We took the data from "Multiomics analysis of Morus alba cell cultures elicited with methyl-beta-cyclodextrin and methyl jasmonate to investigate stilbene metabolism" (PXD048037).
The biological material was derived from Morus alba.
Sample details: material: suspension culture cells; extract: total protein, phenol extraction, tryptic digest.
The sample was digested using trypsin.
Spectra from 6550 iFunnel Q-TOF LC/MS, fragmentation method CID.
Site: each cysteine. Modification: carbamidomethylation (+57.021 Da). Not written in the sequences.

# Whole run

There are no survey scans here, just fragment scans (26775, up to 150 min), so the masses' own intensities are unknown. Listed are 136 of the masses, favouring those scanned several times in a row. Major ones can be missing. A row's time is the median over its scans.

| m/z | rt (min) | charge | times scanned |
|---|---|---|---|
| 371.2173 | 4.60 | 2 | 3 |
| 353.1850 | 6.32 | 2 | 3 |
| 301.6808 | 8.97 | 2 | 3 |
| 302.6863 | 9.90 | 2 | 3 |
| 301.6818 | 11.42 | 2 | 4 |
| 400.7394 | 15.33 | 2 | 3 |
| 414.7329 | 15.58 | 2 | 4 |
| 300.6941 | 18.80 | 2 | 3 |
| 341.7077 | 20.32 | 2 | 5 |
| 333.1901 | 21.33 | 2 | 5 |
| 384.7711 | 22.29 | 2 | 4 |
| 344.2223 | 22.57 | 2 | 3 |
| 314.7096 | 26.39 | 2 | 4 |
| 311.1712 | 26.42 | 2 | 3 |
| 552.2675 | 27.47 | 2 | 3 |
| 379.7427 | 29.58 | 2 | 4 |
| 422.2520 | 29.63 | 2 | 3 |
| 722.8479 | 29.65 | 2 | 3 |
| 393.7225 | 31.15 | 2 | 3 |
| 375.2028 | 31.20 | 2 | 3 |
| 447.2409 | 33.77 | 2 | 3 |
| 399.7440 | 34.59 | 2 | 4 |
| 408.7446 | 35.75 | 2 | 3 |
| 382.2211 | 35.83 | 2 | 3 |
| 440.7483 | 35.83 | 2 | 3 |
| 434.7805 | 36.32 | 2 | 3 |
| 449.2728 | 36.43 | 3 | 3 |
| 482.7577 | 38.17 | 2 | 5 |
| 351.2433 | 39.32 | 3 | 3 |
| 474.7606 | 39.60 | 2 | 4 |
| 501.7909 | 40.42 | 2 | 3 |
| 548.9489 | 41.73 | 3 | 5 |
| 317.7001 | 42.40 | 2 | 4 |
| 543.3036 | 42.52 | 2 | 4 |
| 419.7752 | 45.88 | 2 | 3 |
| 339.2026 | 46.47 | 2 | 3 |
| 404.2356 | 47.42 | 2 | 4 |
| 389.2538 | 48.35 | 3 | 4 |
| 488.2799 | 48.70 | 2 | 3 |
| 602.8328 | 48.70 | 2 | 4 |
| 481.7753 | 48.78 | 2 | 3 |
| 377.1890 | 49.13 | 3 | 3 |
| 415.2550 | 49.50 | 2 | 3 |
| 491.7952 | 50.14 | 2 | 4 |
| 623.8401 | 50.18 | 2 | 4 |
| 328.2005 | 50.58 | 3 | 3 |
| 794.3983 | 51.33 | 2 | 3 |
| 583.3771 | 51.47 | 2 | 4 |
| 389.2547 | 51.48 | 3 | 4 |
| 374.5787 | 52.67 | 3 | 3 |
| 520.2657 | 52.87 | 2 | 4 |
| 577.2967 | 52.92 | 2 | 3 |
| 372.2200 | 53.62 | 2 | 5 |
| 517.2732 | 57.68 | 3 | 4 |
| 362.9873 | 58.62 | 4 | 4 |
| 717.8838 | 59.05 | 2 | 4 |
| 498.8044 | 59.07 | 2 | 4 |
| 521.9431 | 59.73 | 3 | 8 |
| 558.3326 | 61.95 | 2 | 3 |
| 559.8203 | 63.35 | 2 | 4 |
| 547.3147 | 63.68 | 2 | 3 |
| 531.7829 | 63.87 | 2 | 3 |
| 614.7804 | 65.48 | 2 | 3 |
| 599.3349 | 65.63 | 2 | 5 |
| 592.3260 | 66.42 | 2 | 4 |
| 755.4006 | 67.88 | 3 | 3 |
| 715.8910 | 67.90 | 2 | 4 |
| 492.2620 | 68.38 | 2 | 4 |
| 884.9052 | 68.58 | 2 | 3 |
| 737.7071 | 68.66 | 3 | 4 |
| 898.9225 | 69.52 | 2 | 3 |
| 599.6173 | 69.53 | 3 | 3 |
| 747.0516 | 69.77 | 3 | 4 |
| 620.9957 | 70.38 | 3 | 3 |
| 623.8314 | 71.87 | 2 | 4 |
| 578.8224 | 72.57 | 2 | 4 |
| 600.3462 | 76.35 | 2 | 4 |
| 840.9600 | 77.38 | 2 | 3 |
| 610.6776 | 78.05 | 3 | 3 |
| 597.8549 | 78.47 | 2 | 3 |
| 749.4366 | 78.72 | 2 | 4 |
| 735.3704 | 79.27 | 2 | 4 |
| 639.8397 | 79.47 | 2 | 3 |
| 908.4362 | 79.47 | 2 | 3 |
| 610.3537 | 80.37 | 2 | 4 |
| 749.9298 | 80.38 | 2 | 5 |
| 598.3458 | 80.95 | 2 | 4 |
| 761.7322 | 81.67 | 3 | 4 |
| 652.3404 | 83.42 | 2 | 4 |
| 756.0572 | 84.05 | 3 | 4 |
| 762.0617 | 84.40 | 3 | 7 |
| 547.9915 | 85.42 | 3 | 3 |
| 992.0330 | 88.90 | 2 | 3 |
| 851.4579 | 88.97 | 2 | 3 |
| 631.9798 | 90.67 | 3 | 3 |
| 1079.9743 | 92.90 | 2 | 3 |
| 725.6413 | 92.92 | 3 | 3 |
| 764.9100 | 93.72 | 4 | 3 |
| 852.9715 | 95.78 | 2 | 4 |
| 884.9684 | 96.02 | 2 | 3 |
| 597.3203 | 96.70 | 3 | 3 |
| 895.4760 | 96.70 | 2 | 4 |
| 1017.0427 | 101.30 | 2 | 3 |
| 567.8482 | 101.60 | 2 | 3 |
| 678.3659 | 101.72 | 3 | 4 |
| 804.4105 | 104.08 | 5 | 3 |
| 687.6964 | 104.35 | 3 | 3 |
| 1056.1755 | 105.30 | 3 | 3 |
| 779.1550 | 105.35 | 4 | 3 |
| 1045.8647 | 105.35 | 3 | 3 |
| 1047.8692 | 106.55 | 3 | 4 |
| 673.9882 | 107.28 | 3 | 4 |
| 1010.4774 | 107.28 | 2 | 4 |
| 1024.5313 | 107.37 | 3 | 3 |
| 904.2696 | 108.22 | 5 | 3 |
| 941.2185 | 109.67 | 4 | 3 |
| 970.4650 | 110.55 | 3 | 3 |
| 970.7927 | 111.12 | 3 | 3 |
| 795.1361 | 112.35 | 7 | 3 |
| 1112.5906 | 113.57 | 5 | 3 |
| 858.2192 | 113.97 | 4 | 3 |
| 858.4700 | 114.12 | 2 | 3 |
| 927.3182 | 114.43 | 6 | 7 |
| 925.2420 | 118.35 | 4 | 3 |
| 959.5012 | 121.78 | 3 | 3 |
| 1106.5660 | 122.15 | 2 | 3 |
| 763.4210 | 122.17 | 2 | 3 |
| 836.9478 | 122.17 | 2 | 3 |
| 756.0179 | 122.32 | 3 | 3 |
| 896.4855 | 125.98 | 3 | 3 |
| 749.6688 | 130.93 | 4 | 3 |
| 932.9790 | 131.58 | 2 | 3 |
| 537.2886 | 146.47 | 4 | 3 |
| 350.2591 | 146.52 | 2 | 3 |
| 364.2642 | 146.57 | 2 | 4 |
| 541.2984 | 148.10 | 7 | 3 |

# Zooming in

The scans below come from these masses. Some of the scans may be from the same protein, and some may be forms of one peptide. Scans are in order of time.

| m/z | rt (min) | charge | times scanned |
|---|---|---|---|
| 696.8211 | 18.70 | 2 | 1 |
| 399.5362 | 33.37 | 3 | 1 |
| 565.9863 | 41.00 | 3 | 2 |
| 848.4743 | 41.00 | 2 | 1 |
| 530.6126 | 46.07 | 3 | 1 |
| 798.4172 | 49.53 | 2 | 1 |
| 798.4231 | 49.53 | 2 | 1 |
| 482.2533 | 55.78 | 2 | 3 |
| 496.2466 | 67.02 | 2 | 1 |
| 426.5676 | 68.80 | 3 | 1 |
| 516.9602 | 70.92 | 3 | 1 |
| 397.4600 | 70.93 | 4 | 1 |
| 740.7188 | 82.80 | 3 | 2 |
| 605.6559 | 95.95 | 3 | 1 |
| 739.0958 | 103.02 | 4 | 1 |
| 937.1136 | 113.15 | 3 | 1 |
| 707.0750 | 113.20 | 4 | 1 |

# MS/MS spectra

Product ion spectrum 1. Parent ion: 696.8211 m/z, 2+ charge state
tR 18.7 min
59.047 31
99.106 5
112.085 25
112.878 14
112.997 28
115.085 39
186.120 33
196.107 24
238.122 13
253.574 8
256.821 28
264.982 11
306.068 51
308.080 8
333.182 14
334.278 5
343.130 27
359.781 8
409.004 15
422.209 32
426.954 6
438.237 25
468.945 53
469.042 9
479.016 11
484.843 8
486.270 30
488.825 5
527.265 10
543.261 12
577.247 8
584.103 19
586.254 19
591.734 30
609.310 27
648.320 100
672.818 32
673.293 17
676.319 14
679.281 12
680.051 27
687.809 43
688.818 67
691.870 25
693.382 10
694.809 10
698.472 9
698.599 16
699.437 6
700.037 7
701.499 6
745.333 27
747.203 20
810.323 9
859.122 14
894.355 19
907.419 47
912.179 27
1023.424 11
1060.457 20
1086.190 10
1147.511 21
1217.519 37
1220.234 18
Interpreted peaks: none
Top candidate: no confident match

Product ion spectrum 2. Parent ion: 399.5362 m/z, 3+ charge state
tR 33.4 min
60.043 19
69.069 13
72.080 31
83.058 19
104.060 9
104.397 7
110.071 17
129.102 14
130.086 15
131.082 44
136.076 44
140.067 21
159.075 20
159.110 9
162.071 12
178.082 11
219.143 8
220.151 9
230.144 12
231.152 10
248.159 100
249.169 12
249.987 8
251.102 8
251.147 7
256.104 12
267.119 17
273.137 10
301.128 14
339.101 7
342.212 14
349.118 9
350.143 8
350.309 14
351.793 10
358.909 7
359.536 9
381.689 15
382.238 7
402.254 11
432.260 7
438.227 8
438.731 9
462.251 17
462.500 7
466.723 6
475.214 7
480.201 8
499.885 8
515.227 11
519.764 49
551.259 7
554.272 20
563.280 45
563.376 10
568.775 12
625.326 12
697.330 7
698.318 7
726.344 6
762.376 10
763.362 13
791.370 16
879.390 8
Interpreted peaks:
248.159: y2
462.251: y4
625.326: y5
762.376: y6
381.689: y6 2+
438.227: y7 2+
519.764: y8 2+
563.280: y9 2+
159.075: b2
475.214: b8 2+
129.102: y1-H2O
130.086: y1-NH3
230.144: y2-H2O
554.272: b5-H2O
131.082: a2
251.102: internal SY
251.147: internal IH
301.128: internal HY
60.043: S immonium
72.080: V immonium
110.071: H immonium
136.076: Y immonium
438.731: y7 2+ isotope
Top candidate: ASYIHYVDTK (99%)
From: Mitochondrial outer membrane protein porin 4 (L484_001184, W9T279, Morus notabilis)

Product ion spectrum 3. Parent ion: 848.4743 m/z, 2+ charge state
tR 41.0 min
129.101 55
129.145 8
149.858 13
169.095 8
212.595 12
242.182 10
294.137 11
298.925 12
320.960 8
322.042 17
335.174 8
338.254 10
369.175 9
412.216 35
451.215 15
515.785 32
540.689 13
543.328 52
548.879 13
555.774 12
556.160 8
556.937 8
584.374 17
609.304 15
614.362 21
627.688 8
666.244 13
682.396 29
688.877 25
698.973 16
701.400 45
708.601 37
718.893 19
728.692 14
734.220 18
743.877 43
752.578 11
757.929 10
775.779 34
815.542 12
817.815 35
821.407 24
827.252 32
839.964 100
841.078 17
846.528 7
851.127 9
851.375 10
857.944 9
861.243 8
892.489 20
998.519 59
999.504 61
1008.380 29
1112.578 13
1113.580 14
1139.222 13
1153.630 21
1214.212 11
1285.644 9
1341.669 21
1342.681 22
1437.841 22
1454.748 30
Interpreted peaks:
543.328: y5
614.362: y6
701.400: y7
998.519: y10
1112.578: y11
1341.669: y14
1454.748: y15
242.182: b2
584.374: b6
1153.630: b12
839.964: parent-NH3 2+
1113.580: y11 isotope
1342.681: y14 isotope
Top candidate: KIIGATNPAESAPGTIR (90%)
From: Nucleoside diphosphate kinase (L484_001634, W9SL33, Morus notabilis)

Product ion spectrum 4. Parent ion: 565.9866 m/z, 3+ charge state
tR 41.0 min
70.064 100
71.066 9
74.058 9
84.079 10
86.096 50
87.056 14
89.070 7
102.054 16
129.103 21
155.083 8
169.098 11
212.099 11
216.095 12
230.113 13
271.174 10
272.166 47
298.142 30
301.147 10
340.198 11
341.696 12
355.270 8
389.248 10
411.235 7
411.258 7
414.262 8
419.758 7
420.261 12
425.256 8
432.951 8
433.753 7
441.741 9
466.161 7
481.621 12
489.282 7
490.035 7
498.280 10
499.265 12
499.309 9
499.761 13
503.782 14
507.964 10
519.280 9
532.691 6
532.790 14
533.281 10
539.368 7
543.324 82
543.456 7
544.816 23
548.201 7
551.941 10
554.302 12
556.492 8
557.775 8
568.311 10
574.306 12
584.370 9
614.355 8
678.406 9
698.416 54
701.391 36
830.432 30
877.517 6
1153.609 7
Same neutral mass as scan 3, at another charge and at about the same time. Shared peaks include scan 3's b6, b12, y5, y6 and y7.
Interpreted peaks:
389.248: y3
543.324: y5
272.166: y5 2+
614.355: y6
701.391: y7
830.432: y8
499.761: y10 2+
355.270: b3
584.370: b6
698.416: b7
433.753: b9 2+
498.280: b10 2+
1153.609: b12
271.174: y2-NH3
489.282: b10-H2O 2+
532.790: b11-H2O 2+
533.281: b11-NH3 2+
568.311: b12-H2O 2+
169.098: internal PA
216.095: internal TN
230.113: internal GAT
70.064: P immonium
84.079: K-NH3 immonium
86.096: L/I immonium
87.056: N immonium
102.054: E immonium
71.066: P immonium isotope
Top candidate: KIIGATNPAESAPGTIR (99%)
From: Nucleoside diphosphate kinase (L484_001634, W9SL33, Morus notabilis)

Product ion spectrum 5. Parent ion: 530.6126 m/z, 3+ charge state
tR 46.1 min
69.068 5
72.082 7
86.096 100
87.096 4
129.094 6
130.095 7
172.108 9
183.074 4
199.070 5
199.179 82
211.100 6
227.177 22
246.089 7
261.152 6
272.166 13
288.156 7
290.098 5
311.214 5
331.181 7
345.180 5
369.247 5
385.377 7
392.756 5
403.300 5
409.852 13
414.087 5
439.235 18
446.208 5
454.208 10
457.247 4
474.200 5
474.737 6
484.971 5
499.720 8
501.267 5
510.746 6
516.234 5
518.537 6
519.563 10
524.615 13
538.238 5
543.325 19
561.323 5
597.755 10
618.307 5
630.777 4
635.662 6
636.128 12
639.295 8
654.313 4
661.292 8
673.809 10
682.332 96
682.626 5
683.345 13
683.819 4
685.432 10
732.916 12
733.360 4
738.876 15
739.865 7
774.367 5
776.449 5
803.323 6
Interpreted peaks: none
Top candidate: none found

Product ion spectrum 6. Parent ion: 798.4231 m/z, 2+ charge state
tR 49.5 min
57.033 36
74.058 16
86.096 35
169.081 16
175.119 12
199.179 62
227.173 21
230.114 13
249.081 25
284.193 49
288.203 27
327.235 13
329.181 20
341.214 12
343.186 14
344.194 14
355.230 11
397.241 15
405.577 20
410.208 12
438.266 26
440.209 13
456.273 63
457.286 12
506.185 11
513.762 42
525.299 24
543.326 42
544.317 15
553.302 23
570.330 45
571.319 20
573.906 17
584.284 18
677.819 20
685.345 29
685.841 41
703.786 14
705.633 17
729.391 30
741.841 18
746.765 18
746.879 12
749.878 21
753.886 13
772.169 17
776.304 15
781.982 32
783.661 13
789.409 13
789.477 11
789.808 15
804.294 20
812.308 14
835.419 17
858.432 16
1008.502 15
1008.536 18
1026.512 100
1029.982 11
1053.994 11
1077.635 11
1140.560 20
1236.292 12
Interpreted peaks:
175.119: y1
288.203: y2
543.326: y5
729.391: y7
858.432: y8
1026.512: y10
513.762: y10 2+
1140.560: y11
685.345: y14 2+
227.173: b2
284.193: b3
355.230: b4
456.273: b5
570.330: b6
1008.502: y10-H2O
438.266: b5-H2O
553.302: b6-NH3
199.179: a2
327.235: a4
789.409: parent-H2O 2+
230.114: internal GAT
74.058: T immonium
86.096: L/I immonium
685.841: y14 2+ isotope
Top candidate: IIGATNPAES[Formyl]APGTIR (80%); else IIGATNPAESAPGT[Formyl]IR (5%)
The fragments leave the site open.
From: Nucleoside diphosphate kinase (L484_001634, W9SL33, Morus notabilis)

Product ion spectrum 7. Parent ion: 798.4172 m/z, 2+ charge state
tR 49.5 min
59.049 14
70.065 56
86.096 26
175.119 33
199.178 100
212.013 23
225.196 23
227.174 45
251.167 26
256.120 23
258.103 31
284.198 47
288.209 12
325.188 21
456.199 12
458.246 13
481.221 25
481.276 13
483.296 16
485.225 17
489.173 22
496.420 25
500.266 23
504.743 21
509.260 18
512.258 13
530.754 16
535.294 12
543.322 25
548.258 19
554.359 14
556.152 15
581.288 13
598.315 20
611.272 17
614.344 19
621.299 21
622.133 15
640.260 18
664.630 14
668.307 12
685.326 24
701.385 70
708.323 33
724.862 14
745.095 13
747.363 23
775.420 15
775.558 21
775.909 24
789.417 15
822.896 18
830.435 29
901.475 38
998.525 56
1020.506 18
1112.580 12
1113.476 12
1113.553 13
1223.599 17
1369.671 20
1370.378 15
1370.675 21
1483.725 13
Compared with scan 3, the neutral mass is about 100.11 Da lighter. Shared peaks include scan 3's y5, y7, y10 and y11.
Interpreted peaks:
175.119: y1
288.209: y2
543.322: y5
701.385: y7
830.435: y8
901.475: y9
998.525: y10
1112.580: y11
621.299: y12 2+
1369.671: y14
685.326: y14 2+
227.174: b2
284.198: b3
598.315: b6
1223.599: y12-H2O
581.288: b6-NH3
199.178: a2
789.417: parent-H2O 2+
70.065: P immonium
86.096: L/I immonium
1370.675: y14 isotope
Top candidate: IIGAT[Formyl]NPAESAPGTIR (90%)
From: Nucleoside diphosphate kinase (L484_001634, W9SL33, Morus notabilis)

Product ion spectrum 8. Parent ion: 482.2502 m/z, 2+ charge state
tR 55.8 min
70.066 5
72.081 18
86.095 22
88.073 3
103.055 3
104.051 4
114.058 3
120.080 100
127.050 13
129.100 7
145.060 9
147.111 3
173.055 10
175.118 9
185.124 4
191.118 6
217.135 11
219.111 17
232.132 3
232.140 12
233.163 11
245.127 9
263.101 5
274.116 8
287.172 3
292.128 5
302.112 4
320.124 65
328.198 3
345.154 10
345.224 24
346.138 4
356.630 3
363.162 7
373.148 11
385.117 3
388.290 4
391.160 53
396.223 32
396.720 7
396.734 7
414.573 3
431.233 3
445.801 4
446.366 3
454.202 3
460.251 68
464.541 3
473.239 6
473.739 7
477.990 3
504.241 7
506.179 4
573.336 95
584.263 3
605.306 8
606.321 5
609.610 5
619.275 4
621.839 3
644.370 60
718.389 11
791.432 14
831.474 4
Interpreted peaks:
175.118: y1
232.140: y2
345.224: y3
460.251: y4
573.336: y5
287.172: y5 2+
644.370: y6
791.432: y7
396.223: y7 2+
173.055: b2
320.124: b3
391.160: b4
504.241: b5
619.275: b6
328.198: y3-NH3
302.112: b3-H2O
373.148: b4-H2O
145.060: a2
292.128: a3
473.239: parent-H2O 2+
473.739: parent-NH3 2+
191.118: internal FA-CO
219.111: internal FA
263.101: internal DF
86.095: L/I immonium
120.080: F immonium
Top candidate: GDFAIDIGR (99%)
From: Nucleoside diphosphate kinase (L484_001634, W9SL33, Morus notabilis)

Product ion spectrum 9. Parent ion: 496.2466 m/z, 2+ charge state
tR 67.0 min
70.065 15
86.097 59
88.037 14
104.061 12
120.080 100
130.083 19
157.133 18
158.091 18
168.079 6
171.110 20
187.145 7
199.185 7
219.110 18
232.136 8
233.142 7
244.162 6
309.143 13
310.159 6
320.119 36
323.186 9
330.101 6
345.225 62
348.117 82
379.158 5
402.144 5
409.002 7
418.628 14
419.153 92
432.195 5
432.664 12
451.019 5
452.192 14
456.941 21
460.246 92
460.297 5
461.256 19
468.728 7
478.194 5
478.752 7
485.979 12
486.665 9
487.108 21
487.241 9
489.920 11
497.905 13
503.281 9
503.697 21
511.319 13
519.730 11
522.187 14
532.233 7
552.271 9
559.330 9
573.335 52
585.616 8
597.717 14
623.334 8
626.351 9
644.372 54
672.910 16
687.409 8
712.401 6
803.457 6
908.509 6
Against scan 8, the neutral mass is about 27.99 Da heavier. Shared peaks include scan 8's y2, y3, y4, y5 and y6. Moved by the same mass: scan 8's b3 to 348.117, b4 to 419.153, b5 to 532.233.
Interpreted peaks:
232.136: y2
345.225: y3
460.246: y4
573.335: y5
644.372: y6
348.117: b3
419.153: b4
532.233: b5
158.091: y1-NH3
626.351: y6-H2O
330.101: b3-H2O
320.119: a3
487.241: parent-H2O 2+
171.110: internal IG
219.110: internal FA
86.097: L/I immonium
120.080: F immonium
Top candidate: [Formyl]-GDFAIDIGR (90%)
From: Nucleoside diphosphate kinase (L484_001634, W9SL33, Morus notabilis)

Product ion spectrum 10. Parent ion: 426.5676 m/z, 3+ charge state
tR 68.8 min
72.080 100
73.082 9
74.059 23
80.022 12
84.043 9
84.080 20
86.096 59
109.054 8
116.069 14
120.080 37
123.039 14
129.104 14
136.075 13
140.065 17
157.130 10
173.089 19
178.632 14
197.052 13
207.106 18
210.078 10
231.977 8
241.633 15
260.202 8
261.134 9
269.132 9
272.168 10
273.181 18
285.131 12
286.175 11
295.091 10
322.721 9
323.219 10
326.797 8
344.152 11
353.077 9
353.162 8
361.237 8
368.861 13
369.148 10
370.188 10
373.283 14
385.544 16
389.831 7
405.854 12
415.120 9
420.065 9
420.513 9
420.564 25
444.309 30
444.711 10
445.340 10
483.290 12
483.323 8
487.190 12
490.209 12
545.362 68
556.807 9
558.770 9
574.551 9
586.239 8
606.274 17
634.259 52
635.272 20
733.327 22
Interpreted peaks:
74.059: y1 2+
260.202: y2
373.283: y3
444.309: y4
545.362: y5
273.181: y5 2+
322.721: y6 2+
285.131: b2
487.190: b4
634.259: b5
733.327: b6
178.632: y3-NH3 2+
556.807: y10-H2O 2+
420.564: parent-H2O 3+
173.089: internal TA
286.175: internal TAI
72.080: V immonium
84.080: K-NH3 immonium
86.096: L/I immonium
120.080: F immonium
73.082: V immonium isotope
Top candidate: FHSDFVTAIIK (99%)
From: Peroxidase (L484_002213, W9QCN8, Morus notabilis)

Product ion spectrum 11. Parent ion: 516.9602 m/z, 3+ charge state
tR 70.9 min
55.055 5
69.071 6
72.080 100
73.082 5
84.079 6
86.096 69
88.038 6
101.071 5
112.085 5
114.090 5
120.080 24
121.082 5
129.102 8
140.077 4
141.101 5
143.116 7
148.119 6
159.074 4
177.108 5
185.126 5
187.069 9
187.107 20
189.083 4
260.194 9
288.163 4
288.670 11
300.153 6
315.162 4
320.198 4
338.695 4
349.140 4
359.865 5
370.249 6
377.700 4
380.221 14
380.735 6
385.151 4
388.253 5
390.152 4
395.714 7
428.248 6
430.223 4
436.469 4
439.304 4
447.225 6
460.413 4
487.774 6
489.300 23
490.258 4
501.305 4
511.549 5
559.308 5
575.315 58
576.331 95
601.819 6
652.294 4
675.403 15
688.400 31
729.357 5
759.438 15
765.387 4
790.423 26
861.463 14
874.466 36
Interpreted peaks:
260.194: y2
388.253: y3
489.300: y4
576.331: y5
288.670: y5 2+
675.403: y6
790.423: y7
395.714: y7 2+
861.463: y8
487.774: y9 2+
315.162: b3
428.248: b4
575.315: b5
288.163: b5 2+
688.400: b6
759.438: b7
380.221: b7 2+
874.466: b8
129.102: y1-H2O
559.308: y5-NH3
159.074: internal GE-CO
185.126: internal LA
187.069: internal GE
187.107: internal VS
300.153: internal GEL
72.080: V immonium
84.079: K-NH3 immonium
86.096: L/I immonium
88.038: D immonium
101.071: Q immonium
120.080: F immonium
73.082: V immonium isotope
121.082: F immonium isotope
Top candidate: KGELFLADVSTQLK (99%)
From: Mitochondrial outer membrane protein porin of 36 kDa (L484_021090, W9R9M3, Morus notabilis)

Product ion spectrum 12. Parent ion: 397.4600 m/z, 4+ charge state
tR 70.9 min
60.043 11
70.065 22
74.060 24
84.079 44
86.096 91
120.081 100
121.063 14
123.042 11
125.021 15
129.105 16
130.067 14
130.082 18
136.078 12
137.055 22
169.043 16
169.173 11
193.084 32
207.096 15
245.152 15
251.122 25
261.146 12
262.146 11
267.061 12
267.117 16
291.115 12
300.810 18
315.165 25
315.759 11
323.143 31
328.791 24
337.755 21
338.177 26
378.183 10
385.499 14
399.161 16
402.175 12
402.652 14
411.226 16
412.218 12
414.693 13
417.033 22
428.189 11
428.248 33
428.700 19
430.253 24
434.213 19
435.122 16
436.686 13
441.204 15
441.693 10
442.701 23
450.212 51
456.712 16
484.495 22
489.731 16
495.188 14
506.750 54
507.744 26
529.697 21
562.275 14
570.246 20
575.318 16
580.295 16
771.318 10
Relative to scan 11, the neutral mass is about 37.95 Da heavier. Recurring here: that scan's b3, b4 and b5. Moved by the same mass, divided by the ion's charge: that scan's y7 2+ to 414.693, y9 2+ to 506.750.
Interpreted peaks:
74.060: y1 2+
245.152: y4 2+
414.693: y7 2+
450.212: y8 2+
506.750: y9 2+
580.295: y10 2+
315.165: b3
428.248: b4
575.318: b5
456.712: b8 2+
441.204: y8-H2O 2+
441.693: y8-NH3 2+
411.226: b4-NH3
60.043: S immonium
84.079: K-NH3 immonium
86.096: L/I immonium
120.081: F immonium
Top candidate: KGELFLADVSTQLK with a potassium ion in place of a proton (+37.956 Da) (unlocalised) (90%)
From: Mitochondrial outer membrane protein porin of 36 kDa (L484_021090, W9R9M3, Morus notabilis)

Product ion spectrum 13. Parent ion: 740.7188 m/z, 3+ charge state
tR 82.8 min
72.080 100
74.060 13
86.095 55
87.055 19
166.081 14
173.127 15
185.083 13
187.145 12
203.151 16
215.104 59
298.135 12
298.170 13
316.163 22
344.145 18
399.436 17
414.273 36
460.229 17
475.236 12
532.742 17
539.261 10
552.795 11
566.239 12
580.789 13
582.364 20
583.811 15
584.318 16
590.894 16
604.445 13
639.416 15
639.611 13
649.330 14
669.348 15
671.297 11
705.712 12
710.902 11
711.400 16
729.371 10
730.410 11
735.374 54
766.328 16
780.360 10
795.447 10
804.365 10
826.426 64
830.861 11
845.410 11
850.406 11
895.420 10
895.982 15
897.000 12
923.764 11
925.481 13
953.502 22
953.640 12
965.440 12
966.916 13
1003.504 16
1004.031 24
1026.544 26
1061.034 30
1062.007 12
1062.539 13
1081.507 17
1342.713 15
Interpreted peaks: none
Top candidate: not identified

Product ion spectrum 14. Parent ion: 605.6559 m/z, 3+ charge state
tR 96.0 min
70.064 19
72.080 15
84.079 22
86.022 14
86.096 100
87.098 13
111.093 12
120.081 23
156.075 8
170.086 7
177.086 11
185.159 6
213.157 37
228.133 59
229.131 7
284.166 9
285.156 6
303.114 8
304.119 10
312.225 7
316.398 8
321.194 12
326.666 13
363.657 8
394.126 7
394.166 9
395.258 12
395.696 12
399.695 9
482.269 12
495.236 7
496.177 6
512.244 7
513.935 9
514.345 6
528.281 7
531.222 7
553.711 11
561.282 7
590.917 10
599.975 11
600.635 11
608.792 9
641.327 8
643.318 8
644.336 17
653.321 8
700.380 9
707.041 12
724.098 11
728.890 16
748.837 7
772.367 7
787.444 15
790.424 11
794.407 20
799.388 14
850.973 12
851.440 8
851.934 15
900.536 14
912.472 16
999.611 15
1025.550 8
Interpreted peaks:
284.166: y2
641.327: y5
799.388: y7
912.472: y8
1025.550: y9
700.380: y12 2+
728.890: y13 2+
794.407: y14 2+
851.440: y15 2+
228.133: b2
643.318: b6
512.244: b5-NH3
772.367: b7-H2O
599.975: parent-NH3 3+
285.156: internal GLN
86.096: L/I immonium
120.081: F immonium
87.098: L/I immonium isotope
851.934: y15 2+ isotope
Top candidate: LNMGLNFILSAELDHK (99%)
From: Mitochondrial import receptor subunit TOM40-1-like protein (L484_021734, W9RWE4, Morus notabilis)

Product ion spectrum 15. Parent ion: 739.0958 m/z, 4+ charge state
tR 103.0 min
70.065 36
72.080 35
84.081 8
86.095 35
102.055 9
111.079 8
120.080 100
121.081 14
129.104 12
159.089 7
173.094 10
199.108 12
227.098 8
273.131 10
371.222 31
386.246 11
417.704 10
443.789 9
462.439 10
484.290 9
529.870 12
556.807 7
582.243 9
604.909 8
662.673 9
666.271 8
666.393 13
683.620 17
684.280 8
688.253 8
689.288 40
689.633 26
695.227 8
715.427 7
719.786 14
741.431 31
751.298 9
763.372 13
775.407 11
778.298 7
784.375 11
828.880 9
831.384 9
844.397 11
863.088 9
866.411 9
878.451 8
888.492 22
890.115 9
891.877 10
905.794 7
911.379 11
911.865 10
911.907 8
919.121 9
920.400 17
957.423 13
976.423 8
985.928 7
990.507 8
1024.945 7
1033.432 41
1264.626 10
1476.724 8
Interpreted peaks: none
Top candidate: none found

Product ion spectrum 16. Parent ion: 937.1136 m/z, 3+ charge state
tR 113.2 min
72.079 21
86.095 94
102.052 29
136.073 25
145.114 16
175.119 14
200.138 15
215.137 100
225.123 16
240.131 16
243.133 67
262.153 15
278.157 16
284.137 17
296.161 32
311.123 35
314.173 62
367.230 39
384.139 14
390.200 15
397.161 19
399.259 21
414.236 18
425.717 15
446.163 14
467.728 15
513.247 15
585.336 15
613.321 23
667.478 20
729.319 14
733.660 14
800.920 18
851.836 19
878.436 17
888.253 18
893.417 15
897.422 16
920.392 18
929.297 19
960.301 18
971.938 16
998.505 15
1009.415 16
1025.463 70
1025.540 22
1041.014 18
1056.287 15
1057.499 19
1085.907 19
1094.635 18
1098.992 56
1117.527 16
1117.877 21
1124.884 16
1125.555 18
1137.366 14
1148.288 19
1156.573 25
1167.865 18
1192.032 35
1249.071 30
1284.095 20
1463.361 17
Interpreted peaks: none
Top candidate: unassigned

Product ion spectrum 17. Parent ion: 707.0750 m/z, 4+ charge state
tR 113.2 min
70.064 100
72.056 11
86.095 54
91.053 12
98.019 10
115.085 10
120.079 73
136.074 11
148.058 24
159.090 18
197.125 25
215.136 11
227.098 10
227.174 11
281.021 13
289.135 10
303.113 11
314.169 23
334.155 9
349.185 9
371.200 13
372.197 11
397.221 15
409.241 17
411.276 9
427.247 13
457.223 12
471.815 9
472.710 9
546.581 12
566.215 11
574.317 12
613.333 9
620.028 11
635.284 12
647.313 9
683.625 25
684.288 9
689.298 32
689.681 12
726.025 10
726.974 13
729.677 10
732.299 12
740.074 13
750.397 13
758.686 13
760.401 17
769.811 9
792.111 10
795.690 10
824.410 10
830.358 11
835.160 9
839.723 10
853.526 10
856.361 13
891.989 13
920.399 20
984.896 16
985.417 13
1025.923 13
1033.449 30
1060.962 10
Interpreted peaks:
920.399: y15 2+
1033.449: y17 2+
314.169: b3
427.247: b4
613.333: b5
760.401: b6
409.241: b4-H2O
215.136: a2
397.221: internal PWI
70.064: P immonium
86.095: L/I immonium
120.079: F immonium
136.074: Y immonium
159.090: W immonium
Top candidate: EIALWFPEGTVNWQSNAHPWIYE plus a potassium ion in place of a proton (+37.956 Da), site not determined (30%)
From: Nucleoside diphosphate kinase (L484_001634, W9SL33, Morus notabilis), if the peptide is right

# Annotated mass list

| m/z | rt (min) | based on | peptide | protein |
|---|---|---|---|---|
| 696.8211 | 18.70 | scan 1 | unknown | - |
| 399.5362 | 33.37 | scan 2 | ASYIHYVDTK | Mitochondrial outer membrane protein porin 4 (W9T279) |
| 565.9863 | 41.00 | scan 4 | KIIGATNPAESAPGTIR | Nucleoside diphosphate kinase (W9SL33) |
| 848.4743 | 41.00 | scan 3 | KIIGATNPAESAPGTIR | Nucleoside diphosphate kinase (W9SL33) |
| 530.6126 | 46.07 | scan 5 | unknown | - |
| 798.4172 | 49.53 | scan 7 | IIGAT[Formyl]NPAESAPGTIR | Nucleoside diphosphate kinase (W9SL33) |
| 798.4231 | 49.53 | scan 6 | IIGATNPAES[Formyl]APGTIR (site uncertain) | Nucleoside diphosphate kinase (W9SL33) |
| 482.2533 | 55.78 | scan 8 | GDFAIDIGR | Nucleoside diphosphate kinase (W9SL33) |
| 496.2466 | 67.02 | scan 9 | [Formyl]-GDFAIDIGR | Nucleoside diphosphate kinase (W9SL33) |
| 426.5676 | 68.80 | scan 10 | FHSDFVTAIIK | Peroxidase (W9QCN8) |
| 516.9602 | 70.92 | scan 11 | KGELFLADVSTQLK | Mitochondrial outer membrane protein porin of 36 kDa (W9R9M3) |
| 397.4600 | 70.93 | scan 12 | KGELFLADVSTQLK and a potassium ion in place of a proton (+37.956 Da), position not fixed by the fragments | Mitochondrial outer membrane protein porin of 36 kDa (W9R9M3) |
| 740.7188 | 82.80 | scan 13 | unknown | - |
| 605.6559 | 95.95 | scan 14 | LNMGLNFILSAELDHK | Mitochondrial import receptor subunit TOM40-1-like protein (W9RWE4) |
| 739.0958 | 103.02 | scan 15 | unknown | - |
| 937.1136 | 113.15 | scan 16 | unknown | - |
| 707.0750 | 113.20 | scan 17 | EIALWFPEGTVNWQSNAHPWIYE + a potassium ion in place of a proton (+37.956 Da) (site open) (only a guess) | Nucleoside diphosphate kinase (W9SL33), if the peptide is right |

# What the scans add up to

- Scans 3, 4, 6, 7, 8 and 9: 3 peptides of Nucleoside diphosphate kinase (L484_001634, W9SL33, Morus notabilis). These scans cover residues 86-111 of its 148 residues. Scan 17 may belong here too.